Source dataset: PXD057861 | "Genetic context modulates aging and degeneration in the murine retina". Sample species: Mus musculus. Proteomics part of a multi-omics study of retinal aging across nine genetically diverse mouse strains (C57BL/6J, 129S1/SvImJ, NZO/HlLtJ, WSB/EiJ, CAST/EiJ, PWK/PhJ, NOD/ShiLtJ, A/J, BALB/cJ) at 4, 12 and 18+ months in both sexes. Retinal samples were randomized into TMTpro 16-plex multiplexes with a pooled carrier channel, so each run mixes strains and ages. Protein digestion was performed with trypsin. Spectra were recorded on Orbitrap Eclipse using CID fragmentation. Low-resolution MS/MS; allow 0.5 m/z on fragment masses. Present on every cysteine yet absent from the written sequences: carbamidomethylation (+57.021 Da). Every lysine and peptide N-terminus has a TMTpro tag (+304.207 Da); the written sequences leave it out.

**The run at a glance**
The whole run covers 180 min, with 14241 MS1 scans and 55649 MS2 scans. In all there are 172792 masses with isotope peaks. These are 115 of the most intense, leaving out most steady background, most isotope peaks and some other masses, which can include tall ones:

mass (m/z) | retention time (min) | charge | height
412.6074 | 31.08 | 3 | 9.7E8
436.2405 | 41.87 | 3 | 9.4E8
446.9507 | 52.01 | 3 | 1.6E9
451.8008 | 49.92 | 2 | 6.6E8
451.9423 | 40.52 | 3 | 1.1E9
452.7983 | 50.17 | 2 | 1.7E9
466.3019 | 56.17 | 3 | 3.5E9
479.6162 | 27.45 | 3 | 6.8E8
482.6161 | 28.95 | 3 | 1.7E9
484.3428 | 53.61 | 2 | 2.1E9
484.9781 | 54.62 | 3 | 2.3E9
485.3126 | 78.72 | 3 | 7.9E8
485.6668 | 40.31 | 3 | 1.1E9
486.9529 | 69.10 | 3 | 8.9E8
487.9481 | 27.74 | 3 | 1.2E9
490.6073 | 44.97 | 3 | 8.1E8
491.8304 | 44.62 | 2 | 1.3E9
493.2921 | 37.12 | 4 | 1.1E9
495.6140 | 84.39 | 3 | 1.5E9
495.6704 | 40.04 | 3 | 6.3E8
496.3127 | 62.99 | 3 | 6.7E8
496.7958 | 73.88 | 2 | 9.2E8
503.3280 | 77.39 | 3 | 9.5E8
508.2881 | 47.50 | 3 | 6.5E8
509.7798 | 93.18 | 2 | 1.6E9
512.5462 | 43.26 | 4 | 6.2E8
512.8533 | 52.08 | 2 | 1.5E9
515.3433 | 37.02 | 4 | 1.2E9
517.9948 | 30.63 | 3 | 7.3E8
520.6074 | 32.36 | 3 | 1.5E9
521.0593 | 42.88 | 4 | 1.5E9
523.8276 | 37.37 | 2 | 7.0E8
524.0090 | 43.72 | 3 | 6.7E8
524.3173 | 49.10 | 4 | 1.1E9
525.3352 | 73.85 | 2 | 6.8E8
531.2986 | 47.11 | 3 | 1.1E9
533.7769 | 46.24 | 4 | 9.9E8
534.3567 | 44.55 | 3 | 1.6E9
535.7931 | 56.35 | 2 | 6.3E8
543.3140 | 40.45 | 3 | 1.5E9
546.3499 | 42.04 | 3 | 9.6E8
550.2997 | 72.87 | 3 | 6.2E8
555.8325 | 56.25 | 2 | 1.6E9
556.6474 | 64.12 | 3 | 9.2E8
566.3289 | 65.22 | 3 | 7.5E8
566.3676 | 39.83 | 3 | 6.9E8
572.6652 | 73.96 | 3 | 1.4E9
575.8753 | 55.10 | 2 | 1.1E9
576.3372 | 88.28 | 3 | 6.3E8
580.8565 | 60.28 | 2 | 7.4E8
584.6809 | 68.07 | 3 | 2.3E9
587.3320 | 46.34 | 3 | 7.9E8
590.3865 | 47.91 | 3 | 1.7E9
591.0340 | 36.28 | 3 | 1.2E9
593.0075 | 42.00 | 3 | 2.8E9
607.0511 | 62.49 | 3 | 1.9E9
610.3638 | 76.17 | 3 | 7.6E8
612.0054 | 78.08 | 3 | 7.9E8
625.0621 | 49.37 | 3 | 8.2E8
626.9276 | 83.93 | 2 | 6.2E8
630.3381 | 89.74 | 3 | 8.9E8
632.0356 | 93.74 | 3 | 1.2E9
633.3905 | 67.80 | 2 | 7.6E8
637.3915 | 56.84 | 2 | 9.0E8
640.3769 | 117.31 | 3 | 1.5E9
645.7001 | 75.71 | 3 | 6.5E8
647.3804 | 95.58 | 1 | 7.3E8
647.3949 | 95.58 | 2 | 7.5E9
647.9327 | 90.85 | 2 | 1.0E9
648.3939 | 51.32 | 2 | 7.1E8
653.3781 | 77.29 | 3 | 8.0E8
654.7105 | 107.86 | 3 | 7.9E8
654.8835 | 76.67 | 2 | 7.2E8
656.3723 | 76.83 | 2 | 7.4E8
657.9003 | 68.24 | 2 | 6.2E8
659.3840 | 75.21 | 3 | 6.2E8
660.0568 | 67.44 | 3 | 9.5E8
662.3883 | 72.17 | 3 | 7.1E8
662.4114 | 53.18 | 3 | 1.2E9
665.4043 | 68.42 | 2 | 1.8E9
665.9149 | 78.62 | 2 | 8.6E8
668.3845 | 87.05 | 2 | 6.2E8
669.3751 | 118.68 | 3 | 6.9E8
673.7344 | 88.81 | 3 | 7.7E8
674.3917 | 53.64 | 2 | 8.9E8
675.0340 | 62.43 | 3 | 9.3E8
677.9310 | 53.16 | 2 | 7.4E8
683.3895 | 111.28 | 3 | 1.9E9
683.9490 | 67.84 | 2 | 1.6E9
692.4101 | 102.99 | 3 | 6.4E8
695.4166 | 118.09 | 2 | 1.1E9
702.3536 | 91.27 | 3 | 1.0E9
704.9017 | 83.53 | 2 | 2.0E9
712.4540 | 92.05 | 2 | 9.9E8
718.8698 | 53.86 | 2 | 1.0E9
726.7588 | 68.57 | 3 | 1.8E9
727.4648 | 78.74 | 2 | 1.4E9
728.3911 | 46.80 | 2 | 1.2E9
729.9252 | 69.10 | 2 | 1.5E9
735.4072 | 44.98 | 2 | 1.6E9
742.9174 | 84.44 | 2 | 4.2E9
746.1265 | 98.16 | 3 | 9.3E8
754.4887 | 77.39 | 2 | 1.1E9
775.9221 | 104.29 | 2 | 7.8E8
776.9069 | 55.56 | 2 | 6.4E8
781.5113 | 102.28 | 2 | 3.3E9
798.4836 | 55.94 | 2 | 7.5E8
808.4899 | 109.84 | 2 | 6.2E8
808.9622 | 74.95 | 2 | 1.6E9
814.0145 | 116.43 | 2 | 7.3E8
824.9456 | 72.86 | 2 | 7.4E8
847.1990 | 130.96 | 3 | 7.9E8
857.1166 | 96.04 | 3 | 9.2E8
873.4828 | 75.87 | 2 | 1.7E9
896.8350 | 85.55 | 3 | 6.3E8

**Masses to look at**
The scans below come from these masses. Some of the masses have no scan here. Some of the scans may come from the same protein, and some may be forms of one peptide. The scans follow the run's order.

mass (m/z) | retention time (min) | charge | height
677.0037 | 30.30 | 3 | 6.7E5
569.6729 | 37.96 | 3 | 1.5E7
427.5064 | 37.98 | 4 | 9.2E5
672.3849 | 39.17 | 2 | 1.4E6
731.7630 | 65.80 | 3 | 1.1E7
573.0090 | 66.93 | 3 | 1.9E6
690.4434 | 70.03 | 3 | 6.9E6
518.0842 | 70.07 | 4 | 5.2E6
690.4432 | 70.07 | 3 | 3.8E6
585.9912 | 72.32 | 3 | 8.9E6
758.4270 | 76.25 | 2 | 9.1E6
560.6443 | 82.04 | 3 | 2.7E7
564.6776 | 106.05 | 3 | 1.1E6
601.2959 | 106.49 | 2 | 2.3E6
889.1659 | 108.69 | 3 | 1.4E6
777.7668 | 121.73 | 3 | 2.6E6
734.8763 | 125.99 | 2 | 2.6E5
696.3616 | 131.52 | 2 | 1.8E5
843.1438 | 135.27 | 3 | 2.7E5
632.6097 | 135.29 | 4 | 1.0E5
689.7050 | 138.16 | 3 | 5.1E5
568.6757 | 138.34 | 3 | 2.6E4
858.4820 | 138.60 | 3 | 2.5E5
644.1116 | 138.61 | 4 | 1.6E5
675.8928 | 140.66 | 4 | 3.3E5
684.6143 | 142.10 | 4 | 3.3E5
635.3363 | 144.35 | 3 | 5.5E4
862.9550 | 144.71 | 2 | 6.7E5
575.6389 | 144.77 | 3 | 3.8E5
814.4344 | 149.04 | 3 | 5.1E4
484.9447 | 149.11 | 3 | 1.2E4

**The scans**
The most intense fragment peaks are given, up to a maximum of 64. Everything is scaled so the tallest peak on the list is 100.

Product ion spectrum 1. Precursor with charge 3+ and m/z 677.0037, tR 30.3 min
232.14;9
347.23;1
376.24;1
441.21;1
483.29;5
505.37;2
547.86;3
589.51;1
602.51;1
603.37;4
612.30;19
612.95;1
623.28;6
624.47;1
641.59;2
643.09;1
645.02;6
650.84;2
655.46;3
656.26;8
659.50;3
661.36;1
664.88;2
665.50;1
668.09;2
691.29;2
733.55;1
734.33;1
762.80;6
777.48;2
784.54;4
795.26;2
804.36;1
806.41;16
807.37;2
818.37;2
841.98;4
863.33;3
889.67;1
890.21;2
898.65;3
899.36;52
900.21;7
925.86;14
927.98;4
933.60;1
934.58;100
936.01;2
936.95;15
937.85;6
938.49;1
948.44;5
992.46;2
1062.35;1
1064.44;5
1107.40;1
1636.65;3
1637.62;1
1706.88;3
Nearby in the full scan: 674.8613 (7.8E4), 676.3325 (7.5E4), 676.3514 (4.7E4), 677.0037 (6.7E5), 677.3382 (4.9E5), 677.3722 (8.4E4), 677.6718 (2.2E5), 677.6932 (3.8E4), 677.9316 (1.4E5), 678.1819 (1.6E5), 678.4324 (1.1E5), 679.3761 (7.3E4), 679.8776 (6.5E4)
Possible sequences:
1) AEGEDEEGKEDGR, probability 0.99
Protein: A kinase (PRKA) anchor protein 8-like (Akap8l, Q5RL57)
Explained peaks: y2 232.14; y6++ 483.29; y7++ 547.86; y8++ 612.30; y11++ 762.80; b2 505.37; b4 691.29; b5 806.41; b7 1064.44; b10++ 841.98; b11++ 899.36; b12++ 927.98; y6-NH3 948.44; y8-H2O++ 603.37; y12-NH3 1636.65; b5 iso1 807.37; y12-NH3 iso1 1637.62

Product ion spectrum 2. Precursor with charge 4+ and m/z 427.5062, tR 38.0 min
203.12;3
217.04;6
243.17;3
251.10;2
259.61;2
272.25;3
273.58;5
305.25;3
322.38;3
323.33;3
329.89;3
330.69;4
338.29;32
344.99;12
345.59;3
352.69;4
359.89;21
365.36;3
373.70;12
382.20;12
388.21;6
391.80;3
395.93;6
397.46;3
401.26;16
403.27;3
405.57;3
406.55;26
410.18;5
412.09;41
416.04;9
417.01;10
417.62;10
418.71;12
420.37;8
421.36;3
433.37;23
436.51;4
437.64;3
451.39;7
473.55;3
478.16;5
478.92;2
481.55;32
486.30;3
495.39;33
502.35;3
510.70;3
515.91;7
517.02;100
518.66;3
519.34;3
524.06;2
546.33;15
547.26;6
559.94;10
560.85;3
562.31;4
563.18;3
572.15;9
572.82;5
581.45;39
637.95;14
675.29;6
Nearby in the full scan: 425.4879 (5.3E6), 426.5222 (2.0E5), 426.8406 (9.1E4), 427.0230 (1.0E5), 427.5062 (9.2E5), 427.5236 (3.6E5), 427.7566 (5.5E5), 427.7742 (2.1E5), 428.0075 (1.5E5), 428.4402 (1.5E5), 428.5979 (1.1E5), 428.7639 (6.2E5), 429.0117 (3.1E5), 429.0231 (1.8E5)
Possible sequences:
1) QIEAQEKPR, probability 0.99
Protein: Spectrin beta chain, non-erythrocytic 1 (Sptbn1, Q62261)
Explained peaks: y2 272.25; y4++ 417.62; y5++ 481.55; y6++ 517.02; y6+++ 344.99; y7++ 581.45; y8++ 637.95; b1 433.37; b2 546.33; b3++ 338.29; b4++ 373.70; b2 iso1 547.26

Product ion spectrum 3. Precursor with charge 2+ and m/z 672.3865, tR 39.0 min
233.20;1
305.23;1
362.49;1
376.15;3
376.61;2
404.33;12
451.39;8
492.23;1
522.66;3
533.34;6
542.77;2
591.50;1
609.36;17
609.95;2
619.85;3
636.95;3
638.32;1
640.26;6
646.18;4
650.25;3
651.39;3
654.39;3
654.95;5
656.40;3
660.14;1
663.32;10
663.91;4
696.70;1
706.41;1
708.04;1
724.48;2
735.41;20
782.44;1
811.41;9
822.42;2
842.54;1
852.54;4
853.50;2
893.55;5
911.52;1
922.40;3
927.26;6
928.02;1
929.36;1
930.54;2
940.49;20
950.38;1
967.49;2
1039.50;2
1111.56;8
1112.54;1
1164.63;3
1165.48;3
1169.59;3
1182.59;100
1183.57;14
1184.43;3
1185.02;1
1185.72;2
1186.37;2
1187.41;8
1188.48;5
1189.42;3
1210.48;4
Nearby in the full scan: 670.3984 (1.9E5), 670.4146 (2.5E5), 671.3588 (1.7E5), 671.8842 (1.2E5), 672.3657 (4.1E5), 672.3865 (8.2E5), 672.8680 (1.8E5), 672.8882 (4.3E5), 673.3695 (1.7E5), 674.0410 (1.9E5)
Possible sequences:
1) VESDSAK, probability 0.99
Protein: Protein disulfide-isomerase (P4hb, P09103)
Explained peaks: y1 451.39; y3 609.36; y5 811.41; y6 940.49; b1 404.33; b2 533.34; b4 735.41; b5 822.42; b6 893.55; parent-H2O++ 663.32

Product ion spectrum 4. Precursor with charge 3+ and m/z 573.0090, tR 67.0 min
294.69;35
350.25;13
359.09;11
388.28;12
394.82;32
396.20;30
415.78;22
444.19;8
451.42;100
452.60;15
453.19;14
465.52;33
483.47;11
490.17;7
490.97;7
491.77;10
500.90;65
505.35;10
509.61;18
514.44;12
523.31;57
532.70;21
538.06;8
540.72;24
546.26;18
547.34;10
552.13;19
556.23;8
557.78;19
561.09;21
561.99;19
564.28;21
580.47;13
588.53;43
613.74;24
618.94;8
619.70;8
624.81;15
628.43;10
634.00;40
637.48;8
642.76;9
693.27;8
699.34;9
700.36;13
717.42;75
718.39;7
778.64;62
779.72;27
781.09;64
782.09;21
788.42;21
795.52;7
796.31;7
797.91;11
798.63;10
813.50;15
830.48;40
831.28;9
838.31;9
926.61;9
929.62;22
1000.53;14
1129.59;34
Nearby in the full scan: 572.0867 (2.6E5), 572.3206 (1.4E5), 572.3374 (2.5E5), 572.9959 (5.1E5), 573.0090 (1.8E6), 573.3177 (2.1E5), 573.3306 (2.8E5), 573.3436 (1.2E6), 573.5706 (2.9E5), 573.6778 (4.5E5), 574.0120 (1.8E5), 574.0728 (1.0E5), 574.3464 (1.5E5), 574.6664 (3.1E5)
Possible sequences:
1) LSPDIVAEHK, probability 0.99
Protein: NAD(P)H dehydrogenase [quinone] 1 (Nqo1, Q64669)
Explained peaks: y1 451.42; y2 588.53; y2++ 294.69; y4 788.42; y4++ 394.82; y5++ 444.19; b2 505.35; b5 830.48; b5++ 415.78; b6 929.62; b6++ 465.52; b8 1129.59; b9++ 634.00; b9-H2O++ 624.81; b7-H2O++ or y6-H2O++ 491.77; y6++ or b7++ 500.90; b4-H2O or y3-H2O 699.34; y3-NH3 or b4-NH3 700.36; y3 or b4 717.42; y6 or b7 1000.53; y1 iso1 452.60; b5 iso1 831.28

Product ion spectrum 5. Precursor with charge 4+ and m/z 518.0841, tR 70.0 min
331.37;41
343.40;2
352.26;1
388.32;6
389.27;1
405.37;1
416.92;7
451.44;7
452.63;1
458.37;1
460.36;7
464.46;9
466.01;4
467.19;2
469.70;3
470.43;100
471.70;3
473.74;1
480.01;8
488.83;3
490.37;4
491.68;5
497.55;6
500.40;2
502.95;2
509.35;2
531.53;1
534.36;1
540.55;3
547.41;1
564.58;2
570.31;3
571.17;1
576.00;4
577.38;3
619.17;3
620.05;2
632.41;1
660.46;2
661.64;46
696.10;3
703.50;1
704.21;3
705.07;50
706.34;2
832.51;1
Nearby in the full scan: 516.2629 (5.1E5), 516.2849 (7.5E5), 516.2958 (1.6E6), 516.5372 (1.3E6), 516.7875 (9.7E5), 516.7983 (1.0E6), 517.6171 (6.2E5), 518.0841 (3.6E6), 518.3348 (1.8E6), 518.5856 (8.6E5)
Possible sequences:
1) IITAESGKPLK, probability 0.99
Protein: Succinate-semialdehyde dehydrogenase, mitochondrial (Aldh5a1, Q8BWF0)
Explained peaks: y3 661.64; y3++ 331.37; y5++ 576.00; b5++ 416.92; b6++ 460.36; b7++ 488.83; b8++ 705.07

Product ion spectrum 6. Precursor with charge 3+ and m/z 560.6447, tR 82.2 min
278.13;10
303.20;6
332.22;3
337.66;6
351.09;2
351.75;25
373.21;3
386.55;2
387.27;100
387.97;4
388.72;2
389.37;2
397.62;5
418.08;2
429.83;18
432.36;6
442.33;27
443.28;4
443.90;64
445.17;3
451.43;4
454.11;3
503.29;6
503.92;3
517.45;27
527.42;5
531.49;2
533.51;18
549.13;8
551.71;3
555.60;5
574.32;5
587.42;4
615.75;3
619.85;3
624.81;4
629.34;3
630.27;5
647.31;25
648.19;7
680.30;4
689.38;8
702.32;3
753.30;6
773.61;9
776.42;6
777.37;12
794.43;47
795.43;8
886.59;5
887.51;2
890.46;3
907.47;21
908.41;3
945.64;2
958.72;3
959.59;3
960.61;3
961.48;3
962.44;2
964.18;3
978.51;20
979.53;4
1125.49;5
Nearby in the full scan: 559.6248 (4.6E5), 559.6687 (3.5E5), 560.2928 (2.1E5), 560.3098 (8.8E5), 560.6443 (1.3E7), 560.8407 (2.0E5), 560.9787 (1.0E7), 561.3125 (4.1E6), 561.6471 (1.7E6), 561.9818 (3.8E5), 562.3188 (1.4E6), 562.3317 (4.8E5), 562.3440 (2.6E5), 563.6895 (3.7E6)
Possible sequences:
1) HIFALFNTEQR, probability 0.99
Protein: Dynamin-1 (Dnm1, P39053)
Explained peaks: y2 303.20; y3 432.36; y4 533.51; y5 647.31; y6 794.43; y7 907.47; y8 978.51; y10++ 619.85; b1 442.33; b2++ 278.13; b3++ 351.75; b4 773.61; b4++ 387.27; b5 886.59; b5++ 443.90; b6++ 517.45; b9++ 689.38; y5-H2O 629.34; y6-H2O 776.42; y6-NH3 777.37; y7-NH3 890.46; y8-NH3 961.48; a2 527.42; b1 iso1 443.28; y5 iso1 648.19; y6 iso1 795.43; b5 iso1 887.51; y7 iso1 908.41; y8-NH3 iso1 962.44; y8 iso1 979.53

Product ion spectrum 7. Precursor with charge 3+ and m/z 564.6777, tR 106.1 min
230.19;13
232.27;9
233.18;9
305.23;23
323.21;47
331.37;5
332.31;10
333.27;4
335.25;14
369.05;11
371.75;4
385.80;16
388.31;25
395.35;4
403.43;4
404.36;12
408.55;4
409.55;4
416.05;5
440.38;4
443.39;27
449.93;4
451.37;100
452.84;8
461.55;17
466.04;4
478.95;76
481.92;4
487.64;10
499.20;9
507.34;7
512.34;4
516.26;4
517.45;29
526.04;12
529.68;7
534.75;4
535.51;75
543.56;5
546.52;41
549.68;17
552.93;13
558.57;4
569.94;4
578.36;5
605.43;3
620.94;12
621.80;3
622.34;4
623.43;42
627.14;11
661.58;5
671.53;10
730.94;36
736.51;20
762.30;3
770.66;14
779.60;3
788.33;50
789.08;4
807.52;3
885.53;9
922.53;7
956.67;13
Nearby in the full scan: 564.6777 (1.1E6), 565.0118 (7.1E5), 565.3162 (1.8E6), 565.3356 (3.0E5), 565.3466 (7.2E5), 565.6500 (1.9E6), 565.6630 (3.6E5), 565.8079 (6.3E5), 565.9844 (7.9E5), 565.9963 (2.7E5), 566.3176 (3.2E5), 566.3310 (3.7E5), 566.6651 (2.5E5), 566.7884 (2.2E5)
Possible sequences:
1) ENLELQPLK, probability 0.45
2) another sequence or form, probability 0.55
Protein: Cancer-associated gene 1 protein homolog (Cage1, Q5IR70), if the peptide is right
Explained peaks: y1 451.37; y4++ 395.35; y2-H2O 546.52; b5-H2O++ or y5-NH3++ 443.39; b5-H2O or y5-NH3 885.53

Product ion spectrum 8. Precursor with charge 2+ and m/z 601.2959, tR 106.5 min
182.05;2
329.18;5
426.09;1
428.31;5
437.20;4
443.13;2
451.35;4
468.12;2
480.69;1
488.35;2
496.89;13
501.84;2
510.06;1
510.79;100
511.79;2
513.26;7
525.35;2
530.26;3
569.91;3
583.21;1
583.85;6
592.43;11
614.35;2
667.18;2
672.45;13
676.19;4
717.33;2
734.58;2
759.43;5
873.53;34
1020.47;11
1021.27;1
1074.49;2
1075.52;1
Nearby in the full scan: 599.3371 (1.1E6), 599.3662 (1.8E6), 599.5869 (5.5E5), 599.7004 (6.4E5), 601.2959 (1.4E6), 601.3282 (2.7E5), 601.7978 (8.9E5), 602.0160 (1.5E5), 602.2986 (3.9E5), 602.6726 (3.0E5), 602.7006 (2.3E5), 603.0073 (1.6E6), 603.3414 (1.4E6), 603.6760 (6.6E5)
Possible sequences:
1) YGFSNFY, probability 0.99
Protein: Keratin-associated protein 19-1 (Krtap19-1, Q925H2) (or a close relative), a common contaminant
Explained peaks: y2 329.18; y4 530.26; b3 672.45; b4 759.43; b5 873.53; b6 1020.47; y4-NH3 513.26; parent-H2O++ 592.43; b6 iso1 1021.27

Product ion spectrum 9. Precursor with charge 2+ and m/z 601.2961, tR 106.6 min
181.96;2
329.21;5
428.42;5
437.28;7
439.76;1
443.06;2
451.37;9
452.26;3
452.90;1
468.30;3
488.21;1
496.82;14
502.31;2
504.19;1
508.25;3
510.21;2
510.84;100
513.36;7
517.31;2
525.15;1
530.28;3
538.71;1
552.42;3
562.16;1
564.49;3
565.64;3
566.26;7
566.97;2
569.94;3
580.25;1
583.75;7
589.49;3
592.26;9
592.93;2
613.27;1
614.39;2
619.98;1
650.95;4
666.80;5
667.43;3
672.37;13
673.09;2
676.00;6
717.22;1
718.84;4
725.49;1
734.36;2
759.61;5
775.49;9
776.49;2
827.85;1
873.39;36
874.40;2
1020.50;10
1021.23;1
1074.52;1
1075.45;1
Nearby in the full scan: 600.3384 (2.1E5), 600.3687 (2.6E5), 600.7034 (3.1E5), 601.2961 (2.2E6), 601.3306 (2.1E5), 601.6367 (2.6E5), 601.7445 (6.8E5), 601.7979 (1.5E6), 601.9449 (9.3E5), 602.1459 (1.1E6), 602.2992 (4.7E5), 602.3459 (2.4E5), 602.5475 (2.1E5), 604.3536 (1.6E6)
Same precursor as scan 8 and at about the same time. Recurring here: that scan's b3, b5, b6, y2 and y4.
Possible sequences:
1) YGFSNFY, probability 0.99
Protein: Keratin-associated protein 19-1 (Krtap19-1, Q925H2) (or a close relative), a common contaminant
Explained peaks: y2 329.21; y4 530.28; y6 734.36; b1 468.30; b3 672.37; b5 873.39; b6 1020.50; y4-NH3 513.36; b2-NH3 508.25; parent-H2O++ 592.26; b5 iso1 874.40

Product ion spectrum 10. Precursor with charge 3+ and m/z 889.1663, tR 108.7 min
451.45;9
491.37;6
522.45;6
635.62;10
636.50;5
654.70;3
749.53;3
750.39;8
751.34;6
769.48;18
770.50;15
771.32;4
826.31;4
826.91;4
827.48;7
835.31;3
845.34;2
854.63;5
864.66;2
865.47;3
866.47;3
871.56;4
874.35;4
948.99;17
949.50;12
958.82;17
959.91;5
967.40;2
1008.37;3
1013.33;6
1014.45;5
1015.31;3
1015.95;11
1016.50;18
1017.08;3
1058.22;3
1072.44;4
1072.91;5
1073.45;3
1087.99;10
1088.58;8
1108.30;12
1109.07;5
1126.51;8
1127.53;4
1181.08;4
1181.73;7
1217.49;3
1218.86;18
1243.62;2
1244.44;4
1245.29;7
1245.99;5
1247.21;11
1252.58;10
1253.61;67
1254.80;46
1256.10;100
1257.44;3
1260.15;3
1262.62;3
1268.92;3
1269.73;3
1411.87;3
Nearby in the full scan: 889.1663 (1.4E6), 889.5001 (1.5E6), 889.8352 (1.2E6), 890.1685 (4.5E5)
Possible sequences:
1) WYDLMIQNKDDLAK, probability 0.99
Protein: Succinate-semialdehyde dehydrogenase, mitochondrial (Aldh5a1, Q8BWF0)
Explained peaks: y1 451.45; y2 522.45; y3 635.62; y7 1411.87; y11++ 948.99; y13++ 1087.99; b1 491.37; b3 769.48; b10++ 958.82; b11++ 1016.50; b13++ 1108.30

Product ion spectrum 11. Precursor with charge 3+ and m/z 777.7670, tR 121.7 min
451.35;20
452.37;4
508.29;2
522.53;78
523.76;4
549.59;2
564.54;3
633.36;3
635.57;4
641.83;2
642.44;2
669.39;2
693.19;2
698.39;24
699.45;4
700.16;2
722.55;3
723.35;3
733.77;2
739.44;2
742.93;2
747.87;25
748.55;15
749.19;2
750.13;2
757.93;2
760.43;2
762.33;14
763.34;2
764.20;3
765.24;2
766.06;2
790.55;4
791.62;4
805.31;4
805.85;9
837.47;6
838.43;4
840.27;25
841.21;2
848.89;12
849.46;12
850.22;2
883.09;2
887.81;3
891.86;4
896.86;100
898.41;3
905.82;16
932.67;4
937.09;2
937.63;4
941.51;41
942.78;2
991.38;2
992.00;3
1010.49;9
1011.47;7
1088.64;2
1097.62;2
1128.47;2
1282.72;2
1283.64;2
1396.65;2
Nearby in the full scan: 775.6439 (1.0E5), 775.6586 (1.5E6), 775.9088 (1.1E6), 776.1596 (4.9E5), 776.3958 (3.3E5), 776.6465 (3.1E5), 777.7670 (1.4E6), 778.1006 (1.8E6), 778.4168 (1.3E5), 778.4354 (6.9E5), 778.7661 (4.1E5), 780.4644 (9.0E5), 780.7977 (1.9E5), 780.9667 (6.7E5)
Possible sequences:
1) LCDFGISGQLVDSIAK, probability 0.99
Protein: Dual specificity mitogen-activated protein kinase kinase 4 (Map2k4, P47809)
Explained peaks: y1 451.35; y2 522.53; y3 635.57; y4 722.55; y5 837.47; b6 1010.49; b9++ 641.83; b10++ 698.39; b11++ 747.87; b12++ 805.85; b13++ 848.89; b14++ 905.82; b14-H2O++ 896.86; b4 or b13-H2O++ 840.27; y1 iso1 452.37; y5 iso1 838.43; b6 iso1 1011.47

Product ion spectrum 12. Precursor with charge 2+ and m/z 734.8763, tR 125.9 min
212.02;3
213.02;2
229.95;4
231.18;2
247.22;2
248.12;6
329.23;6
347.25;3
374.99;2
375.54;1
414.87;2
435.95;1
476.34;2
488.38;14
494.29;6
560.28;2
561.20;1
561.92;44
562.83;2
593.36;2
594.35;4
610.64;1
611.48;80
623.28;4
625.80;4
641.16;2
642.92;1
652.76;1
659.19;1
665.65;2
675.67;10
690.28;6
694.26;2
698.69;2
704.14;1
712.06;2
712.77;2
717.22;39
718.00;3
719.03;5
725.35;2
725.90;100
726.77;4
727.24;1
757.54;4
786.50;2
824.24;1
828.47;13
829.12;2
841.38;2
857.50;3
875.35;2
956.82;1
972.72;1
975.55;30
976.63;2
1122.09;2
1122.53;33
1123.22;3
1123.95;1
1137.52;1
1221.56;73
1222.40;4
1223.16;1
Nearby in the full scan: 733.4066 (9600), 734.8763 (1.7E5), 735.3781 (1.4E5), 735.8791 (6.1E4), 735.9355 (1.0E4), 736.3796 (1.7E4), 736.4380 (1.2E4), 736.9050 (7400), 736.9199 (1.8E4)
Possible sequences:
1) MSAYAFFVQT, probability 0.99
Protein: High mobility group protein B3 (Hmgb3, O54879)
Explained peaks: y2 248.12; y3 347.25; y4 494.29; y7 875.35; b3 594.35; b4 757.54; b5 828.47; b6 975.55; b7 1122.53; b8 1221.56; y3-H2O 329.23; y4-H2O 476.34; y5-H2O 623.28; y7-H2O 857.50; parent-H2O++ 725.90; b6 iso1 976.63; b8 iso1 1222.40

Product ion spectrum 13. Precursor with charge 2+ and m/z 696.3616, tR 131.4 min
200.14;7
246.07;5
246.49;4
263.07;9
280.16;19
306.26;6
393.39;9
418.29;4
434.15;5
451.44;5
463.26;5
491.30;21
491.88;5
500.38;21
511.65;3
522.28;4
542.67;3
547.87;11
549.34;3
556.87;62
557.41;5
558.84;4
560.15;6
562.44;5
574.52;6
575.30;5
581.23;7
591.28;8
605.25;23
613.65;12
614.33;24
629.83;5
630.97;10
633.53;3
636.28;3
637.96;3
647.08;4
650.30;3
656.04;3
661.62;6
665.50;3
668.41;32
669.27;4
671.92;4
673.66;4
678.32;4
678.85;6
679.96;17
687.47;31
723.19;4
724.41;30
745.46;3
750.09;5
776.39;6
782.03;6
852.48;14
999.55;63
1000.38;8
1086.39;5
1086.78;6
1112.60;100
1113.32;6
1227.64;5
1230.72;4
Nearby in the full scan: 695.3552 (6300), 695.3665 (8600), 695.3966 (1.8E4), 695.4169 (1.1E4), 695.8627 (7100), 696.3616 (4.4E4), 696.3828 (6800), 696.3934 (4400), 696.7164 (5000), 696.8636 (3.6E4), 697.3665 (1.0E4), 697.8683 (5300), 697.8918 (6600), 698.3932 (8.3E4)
Possible sequences:
1) EFSPSFINF, probability 0.99
Protein: Dual specificity mitogen-activated protein kinase kinase 4 (Map2k4, P47809)
Explained peaks: y2 280.16; y3 393.39; y6 724.41; b1 434.15; b2 581.23; b3 668.41; b5 852.48; b6 999.55; b7 1112.60; y2-NH3 263.07; y4-H2O 522.28; b3-H2O 650.30; parent-H2O++ 687.47; b3 iso1 669.27; b6 iso1 1000.38

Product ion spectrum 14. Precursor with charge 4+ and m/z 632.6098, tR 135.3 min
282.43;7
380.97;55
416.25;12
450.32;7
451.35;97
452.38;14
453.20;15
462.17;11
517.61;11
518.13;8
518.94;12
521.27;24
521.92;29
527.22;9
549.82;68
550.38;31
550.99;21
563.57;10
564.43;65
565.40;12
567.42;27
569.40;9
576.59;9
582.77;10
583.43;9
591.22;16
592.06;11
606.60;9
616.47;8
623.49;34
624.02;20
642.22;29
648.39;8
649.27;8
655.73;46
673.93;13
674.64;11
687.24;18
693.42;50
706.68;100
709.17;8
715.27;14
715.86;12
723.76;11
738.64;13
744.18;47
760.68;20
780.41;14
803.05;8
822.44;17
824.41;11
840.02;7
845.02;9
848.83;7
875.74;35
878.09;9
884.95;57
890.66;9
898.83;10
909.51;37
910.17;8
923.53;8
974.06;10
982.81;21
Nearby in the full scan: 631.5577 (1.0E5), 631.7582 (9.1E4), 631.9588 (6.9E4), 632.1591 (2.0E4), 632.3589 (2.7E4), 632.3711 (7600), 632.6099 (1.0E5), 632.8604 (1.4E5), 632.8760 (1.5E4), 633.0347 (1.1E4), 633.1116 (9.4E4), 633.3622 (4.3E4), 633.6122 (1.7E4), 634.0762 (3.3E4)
Possible sequences:
1) MLCITEETFGPLAPVIK, probability 0.99
Protein: Succinate-semialdehyde dehydrogenase, mitochondrial (Aldh5a1, Q8BWF0)
Explained peaks: y1 451.35; y2 564.43; y4 760.68; y4++ 380.97; y8++ 549.82; y9++ 623.49; y10++ 673.93; y11++ 738.64; y12++ 803.05; y14++ 910.17; b4 822.44; b5 923.53; b10++ 744.18; b12++ 848.83; b13++ 884.95; b15++ 982.81; b12-H2O++ 840.02; b13-H2O++ 875.74; y1 iso1 452.38; y2 iso1 565.40

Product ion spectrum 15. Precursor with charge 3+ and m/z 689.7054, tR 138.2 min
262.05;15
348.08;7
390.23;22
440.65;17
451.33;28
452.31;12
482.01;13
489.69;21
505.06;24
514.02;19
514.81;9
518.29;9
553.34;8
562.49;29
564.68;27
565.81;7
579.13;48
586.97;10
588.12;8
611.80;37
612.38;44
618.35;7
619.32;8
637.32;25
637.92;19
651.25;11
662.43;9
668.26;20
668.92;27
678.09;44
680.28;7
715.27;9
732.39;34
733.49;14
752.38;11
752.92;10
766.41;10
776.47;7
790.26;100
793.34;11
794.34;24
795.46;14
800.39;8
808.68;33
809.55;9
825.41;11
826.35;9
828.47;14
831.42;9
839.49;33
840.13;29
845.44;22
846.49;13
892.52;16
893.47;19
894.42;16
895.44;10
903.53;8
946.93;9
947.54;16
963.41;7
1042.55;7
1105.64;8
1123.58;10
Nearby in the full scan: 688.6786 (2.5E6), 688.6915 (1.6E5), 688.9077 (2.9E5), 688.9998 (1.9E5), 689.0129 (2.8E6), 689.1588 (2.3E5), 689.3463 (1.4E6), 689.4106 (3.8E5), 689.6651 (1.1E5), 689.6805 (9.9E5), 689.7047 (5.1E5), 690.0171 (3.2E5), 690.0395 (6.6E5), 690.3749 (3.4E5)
Possible sequences:
1) GGVTFLEDVLNEVQSR, probability 0.90
Protein: Probable arginine--tRNA ligase, mitochondrial (Rars2, Q3U186)
Explained peaks: y2 262.05; y3 390.23; y5 618.35; y6 732.39; y7 845.44; y11++ 651.25; y14++ 825.41; b3 518.29; b4 619.32; b5 766.41; b8 1123.58; b8++ 562.49; b9++ 611.80; b10++ 668.26; b12++ 790.26; b13++ 839.49; b14++ 903.53; b15++ 946.93; y7-NH3 828.47; y9-NH3 1042.55; b8-H2O 1105.64; b8-H2O++ 553.34; y6 iso1 733.49; y7 iso1 846.49

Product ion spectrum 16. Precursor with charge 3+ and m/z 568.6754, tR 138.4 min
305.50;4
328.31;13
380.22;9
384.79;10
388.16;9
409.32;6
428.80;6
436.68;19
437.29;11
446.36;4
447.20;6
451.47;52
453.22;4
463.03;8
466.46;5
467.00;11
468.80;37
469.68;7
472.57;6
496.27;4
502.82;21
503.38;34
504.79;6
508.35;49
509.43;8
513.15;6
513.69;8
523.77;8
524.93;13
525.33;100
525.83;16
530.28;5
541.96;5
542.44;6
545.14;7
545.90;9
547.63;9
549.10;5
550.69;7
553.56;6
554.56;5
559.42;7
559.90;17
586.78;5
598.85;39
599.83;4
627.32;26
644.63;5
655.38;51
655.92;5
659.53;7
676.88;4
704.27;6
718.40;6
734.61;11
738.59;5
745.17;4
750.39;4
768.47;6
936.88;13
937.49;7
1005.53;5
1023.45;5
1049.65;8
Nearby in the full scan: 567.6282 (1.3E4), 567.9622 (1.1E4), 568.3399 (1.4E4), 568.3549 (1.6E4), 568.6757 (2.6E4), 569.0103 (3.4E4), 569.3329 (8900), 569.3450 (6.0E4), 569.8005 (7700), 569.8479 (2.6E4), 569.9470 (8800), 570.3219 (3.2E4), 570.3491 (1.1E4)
Possible sequences:
1) QLFGWLFGK, probability 0.90
Protein: Protein C-mannosyl-transferase DPY19L1 (Dpy19l1, A6X919)
Explained peaks: y1 451.47; y2 508.35; y3 655.38; y3++ 328.31; y4 768.47; y4++ 384.79; b4 750.39; b5++ 468.80; b6 1049.65; b6++ 525.33; b7++ 598.85; b8++ 627.32; y2 iso1 509.43

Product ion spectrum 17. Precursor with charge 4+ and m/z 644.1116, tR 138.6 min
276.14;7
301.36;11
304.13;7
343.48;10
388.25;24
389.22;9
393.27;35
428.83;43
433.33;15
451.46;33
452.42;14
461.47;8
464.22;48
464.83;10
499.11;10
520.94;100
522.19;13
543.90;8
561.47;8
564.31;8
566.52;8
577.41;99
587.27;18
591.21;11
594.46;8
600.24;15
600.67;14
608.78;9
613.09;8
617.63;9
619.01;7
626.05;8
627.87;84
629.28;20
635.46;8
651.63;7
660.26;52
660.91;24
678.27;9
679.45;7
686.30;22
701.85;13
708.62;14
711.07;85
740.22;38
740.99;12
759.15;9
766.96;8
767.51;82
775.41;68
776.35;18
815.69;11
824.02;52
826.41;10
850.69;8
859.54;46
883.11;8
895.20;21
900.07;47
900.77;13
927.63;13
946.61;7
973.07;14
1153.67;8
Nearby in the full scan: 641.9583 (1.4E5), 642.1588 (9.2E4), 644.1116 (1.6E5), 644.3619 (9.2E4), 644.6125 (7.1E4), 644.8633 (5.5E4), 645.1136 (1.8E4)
Possible sequences:
1) QPVGVAAIITPWNFPSAMITR, probability 0.99
Protein: Succinate-semialdehyde dehydrogenase, mitochondrial (Aldh5a1, Q8BWF0)
Explained peaks: y2 276.14; y5 591.21; y6 678.27; y7 775.41; y7++ 388.25; y11++ 660.26; y12++ 711.07; y13++ 767.51; y14++ 824.02; y15++ 859.54; y16++ 895.20; y18++ 973.07; b1 433.33; b3 629.28; b4 686.30; b7 927.63; b9 1153.67; b10++ 627.87; b13++ 826.41; b14++ 900.07; b10-H2O++ 619.01; y7 iso1 776.35

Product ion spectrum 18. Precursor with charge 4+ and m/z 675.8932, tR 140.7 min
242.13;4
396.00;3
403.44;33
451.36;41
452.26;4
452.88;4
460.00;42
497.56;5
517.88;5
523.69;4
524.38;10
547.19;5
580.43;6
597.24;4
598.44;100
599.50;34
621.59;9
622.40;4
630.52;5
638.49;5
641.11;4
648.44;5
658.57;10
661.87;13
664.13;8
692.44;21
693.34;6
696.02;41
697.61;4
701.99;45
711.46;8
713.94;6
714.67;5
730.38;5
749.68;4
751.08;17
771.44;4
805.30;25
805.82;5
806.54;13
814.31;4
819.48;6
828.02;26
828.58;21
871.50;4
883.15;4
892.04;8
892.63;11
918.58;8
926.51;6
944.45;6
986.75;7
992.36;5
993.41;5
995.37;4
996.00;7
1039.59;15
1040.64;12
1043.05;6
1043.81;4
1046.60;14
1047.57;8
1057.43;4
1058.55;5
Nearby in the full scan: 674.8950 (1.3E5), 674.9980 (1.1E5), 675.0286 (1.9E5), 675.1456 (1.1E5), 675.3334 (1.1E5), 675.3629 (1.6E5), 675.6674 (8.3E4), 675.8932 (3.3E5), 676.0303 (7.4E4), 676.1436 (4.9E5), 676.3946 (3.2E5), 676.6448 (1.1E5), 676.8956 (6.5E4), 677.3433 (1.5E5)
Possible sequences:
1) TSQAILQPVLAAEDFTIFK, probability 0.99
Protein: Cilia- and flagella-associated protein 36 (Cfap36, Q8C6E0)
Explained peaks: y1 451.36; y2 598.44; y3 711.46; y12++ 828.02; y13++ 892.04; b4 692.44; b5++ 403.44; b6 918.58; b6++ 460.00; b7 1046.60; b11++ 713.94; b12++ 749.68; b14++ 871.50; y2-H2O 580.43; y1 iso1 452.26; y2 iso1 599.50; b4 iso1 693.34; b7 iso1 1047.57

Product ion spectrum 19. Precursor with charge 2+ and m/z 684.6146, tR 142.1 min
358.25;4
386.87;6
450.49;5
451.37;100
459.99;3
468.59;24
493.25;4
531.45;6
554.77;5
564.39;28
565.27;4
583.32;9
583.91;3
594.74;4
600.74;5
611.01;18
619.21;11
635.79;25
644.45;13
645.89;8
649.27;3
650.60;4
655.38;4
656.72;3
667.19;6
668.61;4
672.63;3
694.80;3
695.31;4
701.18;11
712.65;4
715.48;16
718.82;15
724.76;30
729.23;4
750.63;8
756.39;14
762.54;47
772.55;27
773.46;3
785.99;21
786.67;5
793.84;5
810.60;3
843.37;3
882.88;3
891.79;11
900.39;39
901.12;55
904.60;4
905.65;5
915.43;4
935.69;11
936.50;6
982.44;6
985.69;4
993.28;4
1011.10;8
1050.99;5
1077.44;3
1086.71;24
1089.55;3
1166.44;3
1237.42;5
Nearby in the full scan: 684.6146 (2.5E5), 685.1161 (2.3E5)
Possible sequences: unknown

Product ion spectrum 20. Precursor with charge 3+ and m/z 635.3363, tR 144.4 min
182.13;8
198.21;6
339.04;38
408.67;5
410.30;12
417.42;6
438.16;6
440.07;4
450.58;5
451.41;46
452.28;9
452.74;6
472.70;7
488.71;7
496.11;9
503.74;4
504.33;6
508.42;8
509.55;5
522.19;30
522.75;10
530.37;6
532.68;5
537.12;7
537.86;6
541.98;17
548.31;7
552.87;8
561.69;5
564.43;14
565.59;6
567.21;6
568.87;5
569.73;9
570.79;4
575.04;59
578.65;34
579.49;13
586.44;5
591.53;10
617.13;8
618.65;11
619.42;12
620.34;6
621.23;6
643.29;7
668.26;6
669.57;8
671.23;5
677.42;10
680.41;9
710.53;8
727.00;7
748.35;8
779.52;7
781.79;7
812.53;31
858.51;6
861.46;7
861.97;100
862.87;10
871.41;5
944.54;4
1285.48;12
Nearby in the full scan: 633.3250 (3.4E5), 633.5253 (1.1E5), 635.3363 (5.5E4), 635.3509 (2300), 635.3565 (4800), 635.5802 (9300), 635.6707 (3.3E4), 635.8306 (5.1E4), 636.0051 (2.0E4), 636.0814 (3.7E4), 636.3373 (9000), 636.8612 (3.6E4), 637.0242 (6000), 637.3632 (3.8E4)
Possible sequences:
1) FCGFQVLEPQLVY, probability 0.90
Protein: NAD(P)H dehydrogenase [quinone] 1 (Nqo1, Q64669)
Explained peaks: y1 182.13; y5 619.42; y6 748.35; y7 861.46; b5 944.54; b6++ 522.75; b7++ 578.65; b8 1285.48; b8++ 643.29; b11++ 812.53; b12++ 861.97; y4-H2O 504.33; b7-H2O++ 569.73; y5 iso1 620.34

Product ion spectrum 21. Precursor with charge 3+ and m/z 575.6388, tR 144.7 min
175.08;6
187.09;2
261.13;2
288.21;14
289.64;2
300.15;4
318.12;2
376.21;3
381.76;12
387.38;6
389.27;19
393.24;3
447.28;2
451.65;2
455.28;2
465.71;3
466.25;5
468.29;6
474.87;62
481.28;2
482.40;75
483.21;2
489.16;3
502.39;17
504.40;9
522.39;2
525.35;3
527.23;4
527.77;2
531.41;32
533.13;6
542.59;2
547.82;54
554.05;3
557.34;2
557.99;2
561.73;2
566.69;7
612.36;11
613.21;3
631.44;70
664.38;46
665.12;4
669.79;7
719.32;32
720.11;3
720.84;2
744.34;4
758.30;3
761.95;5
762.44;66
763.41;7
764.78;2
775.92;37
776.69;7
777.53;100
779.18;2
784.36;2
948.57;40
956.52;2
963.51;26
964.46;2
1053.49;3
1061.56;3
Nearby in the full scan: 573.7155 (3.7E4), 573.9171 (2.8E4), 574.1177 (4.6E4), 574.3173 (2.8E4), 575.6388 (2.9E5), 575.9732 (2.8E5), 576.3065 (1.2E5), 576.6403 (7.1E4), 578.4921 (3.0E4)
Possible sequences:
1) DLMLWMEDVIR, probability 0.99
Protein: Spectrin beta chain, non-erythrocytic 1 (Sptbn1, Q62261)
Explained peaks: y2 288.21; y3 387.38; y4 502.39; y5 631.44; y6 762.44; y6++ 381.76; y7 948.57; y7++ 474.87; y8 1061.56; y8++ 531.41; b3 664.38; b4 777.53; b4++ 389.27; b5 963.51; b5++ 482.40; b6++ 547.82; b7++ 612.36; b9++ 719.32; b10++ 775.92; y6 iso1 763.41; b5 iso1 964.46

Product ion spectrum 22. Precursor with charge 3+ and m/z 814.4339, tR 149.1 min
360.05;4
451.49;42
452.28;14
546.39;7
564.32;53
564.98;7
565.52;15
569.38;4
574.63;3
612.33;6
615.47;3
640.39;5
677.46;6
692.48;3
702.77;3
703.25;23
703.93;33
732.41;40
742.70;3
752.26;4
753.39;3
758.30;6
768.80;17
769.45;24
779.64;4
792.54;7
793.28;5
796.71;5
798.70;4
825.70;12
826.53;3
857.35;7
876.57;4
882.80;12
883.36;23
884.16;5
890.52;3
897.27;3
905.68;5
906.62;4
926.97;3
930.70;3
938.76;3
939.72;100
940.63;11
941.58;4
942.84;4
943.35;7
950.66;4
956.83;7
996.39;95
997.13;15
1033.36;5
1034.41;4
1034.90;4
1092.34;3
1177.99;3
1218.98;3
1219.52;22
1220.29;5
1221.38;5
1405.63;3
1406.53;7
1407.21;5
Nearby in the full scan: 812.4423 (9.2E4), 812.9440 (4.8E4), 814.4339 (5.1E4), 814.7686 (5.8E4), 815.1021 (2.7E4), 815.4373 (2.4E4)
Possible sequences:
1) QADADDIDAWMLDILK, probability 0.99
Protein: Spectrin beta chain, non-erythrocytic 1 (Sptbn1, Q62261)
Explained peaks: y1 451.49; y2 564.32; y3 677.46; y4 792.54; y5 905.68; y12++ 876.57; b7 1033.36; b9 1219.52; b10 1405.63; b10++ 703.25; b11++ 768.80; b12++ 825.70; b13++ 883.36; b14++ 939.72; b15++ 996.39; y2-H2O 546.39

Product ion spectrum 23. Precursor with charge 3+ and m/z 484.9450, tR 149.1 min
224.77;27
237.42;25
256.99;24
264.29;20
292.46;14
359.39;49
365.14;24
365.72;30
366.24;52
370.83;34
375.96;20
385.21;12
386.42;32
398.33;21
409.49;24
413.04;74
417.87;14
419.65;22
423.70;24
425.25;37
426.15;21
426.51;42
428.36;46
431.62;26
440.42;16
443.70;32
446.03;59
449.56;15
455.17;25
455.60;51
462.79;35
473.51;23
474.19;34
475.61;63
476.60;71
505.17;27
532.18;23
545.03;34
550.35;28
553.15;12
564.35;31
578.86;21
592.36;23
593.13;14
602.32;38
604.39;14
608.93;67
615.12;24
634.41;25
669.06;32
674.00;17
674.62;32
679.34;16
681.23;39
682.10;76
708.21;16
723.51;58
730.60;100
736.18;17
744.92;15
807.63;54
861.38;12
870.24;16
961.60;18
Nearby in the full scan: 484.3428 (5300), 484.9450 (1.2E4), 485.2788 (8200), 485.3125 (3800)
Possible sequences:
1) ALLQMVQQFA, probability 0.80
2) another sequence or form, probability 0.20
Protein: Dynamin-1 (Dnm1, P39053) (or a close relative), if the peptide is right
Explained peaks: y3 365.14; y5 592.36; y6 723.51; b3 602.32; b4 730.60; b5++ 431.62; b7++ 545.03; b8++ 608.93

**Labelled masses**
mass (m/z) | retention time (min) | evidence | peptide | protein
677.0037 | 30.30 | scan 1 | AEGEDEEGKEDGR | Akap8l
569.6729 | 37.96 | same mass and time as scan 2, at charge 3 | QIEAQEKPR | Sptbn1
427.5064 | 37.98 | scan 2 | QIEAQEKPR | Sptbn1
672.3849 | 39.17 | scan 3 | VESDSAK | P4hb
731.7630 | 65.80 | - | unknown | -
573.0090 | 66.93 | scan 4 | LSPDIVAEHK | Nqo1
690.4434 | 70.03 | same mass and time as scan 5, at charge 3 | IITAESGKPLK | Aldh5a1
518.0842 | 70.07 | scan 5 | IITAESGKPLK | Aldh5a1
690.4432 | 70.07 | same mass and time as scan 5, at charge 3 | IITAESGKPLK | Aldh5a1
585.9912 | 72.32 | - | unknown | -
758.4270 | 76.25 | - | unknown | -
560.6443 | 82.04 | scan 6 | HIFALFNTEQR | Dnm1
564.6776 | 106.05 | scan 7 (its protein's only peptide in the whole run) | ENLELQPLK (only a guess) | Cage1, if the peptide is right (rests on one peptide)
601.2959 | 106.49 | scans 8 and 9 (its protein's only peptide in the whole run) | YGFSNFY | Krtap19-1 (or a close relative), a contaminant (rests on one peptide)
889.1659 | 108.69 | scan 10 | WYDLMIQNKDDLAK | Aldh5a1
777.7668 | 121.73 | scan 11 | LCDFGISGQLVDSIAK | Map2k4
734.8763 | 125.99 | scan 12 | MSAYAFFVQT | Hmgb3
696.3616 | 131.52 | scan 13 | EFSPSFINF | Map2k4
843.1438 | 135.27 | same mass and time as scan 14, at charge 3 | MLCITEETFGPLAPVIK | Aldh5a1
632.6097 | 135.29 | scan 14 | MLCITEETFGPLAPVIK | Aldh5a1
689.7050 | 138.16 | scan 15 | GGVTFLEDVLNEVQSR | Rars2
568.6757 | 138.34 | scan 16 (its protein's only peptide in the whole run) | QLFGWLFGK | Dpy19l1 (rests on one peptide)
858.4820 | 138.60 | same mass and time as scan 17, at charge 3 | QPVGVAAIITPWNFPSAMITR | Aldh5a1
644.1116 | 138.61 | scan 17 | QPVGVAAIITPWNFPSAMITR | Aldh5a1
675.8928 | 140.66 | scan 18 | TSQAILQPVLAAEDFTIFK | Cfap36
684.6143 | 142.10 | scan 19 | unknown | -
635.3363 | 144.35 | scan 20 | FCGFQVLEPQLVY | Nqo1
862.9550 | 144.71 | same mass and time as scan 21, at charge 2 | DLMLWMEDVIR | Sptbn1
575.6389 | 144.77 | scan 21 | DLMLWMEDVIR | Sptbn1
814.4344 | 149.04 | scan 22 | QADADDIDAWMLDILK | Sptbn1
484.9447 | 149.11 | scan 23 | ALLQMVQQFA (uncertain) | Dnm1 (or a close relative), if the peptide is right

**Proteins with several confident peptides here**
- Scans 2, 21 and 22: 3 peptides of Spectrin beta chain, non-erythrocytic 1 (Sptbn1, Q62261). These scans cover residues 750-765 and 1922-1941 of its 2363 residues.
- Scans 4 and 20: 2 peptides of NAD(P)H dehydrogenase [quinone] 1 (Nqo1, Q64669). These scans cover residues 81-90 and 179-191 of its 274 residues.
- Scans 5, 10, 14 and 17: 4 peptides of Succinate-semialdehyde dehydrogenase, mitochondrial (Aldh5a1, Q8BWF0). These scans cover residues 115-139, 181-201 and 420-436 of its 523 residues.
- Scans 11 and 13: 2 peptides of Dual specificity mitogen-activated protein kinase kinase 4 (Map2k4, P47809). These scans cover residues 243-258 and 333-341 of its 397 residues.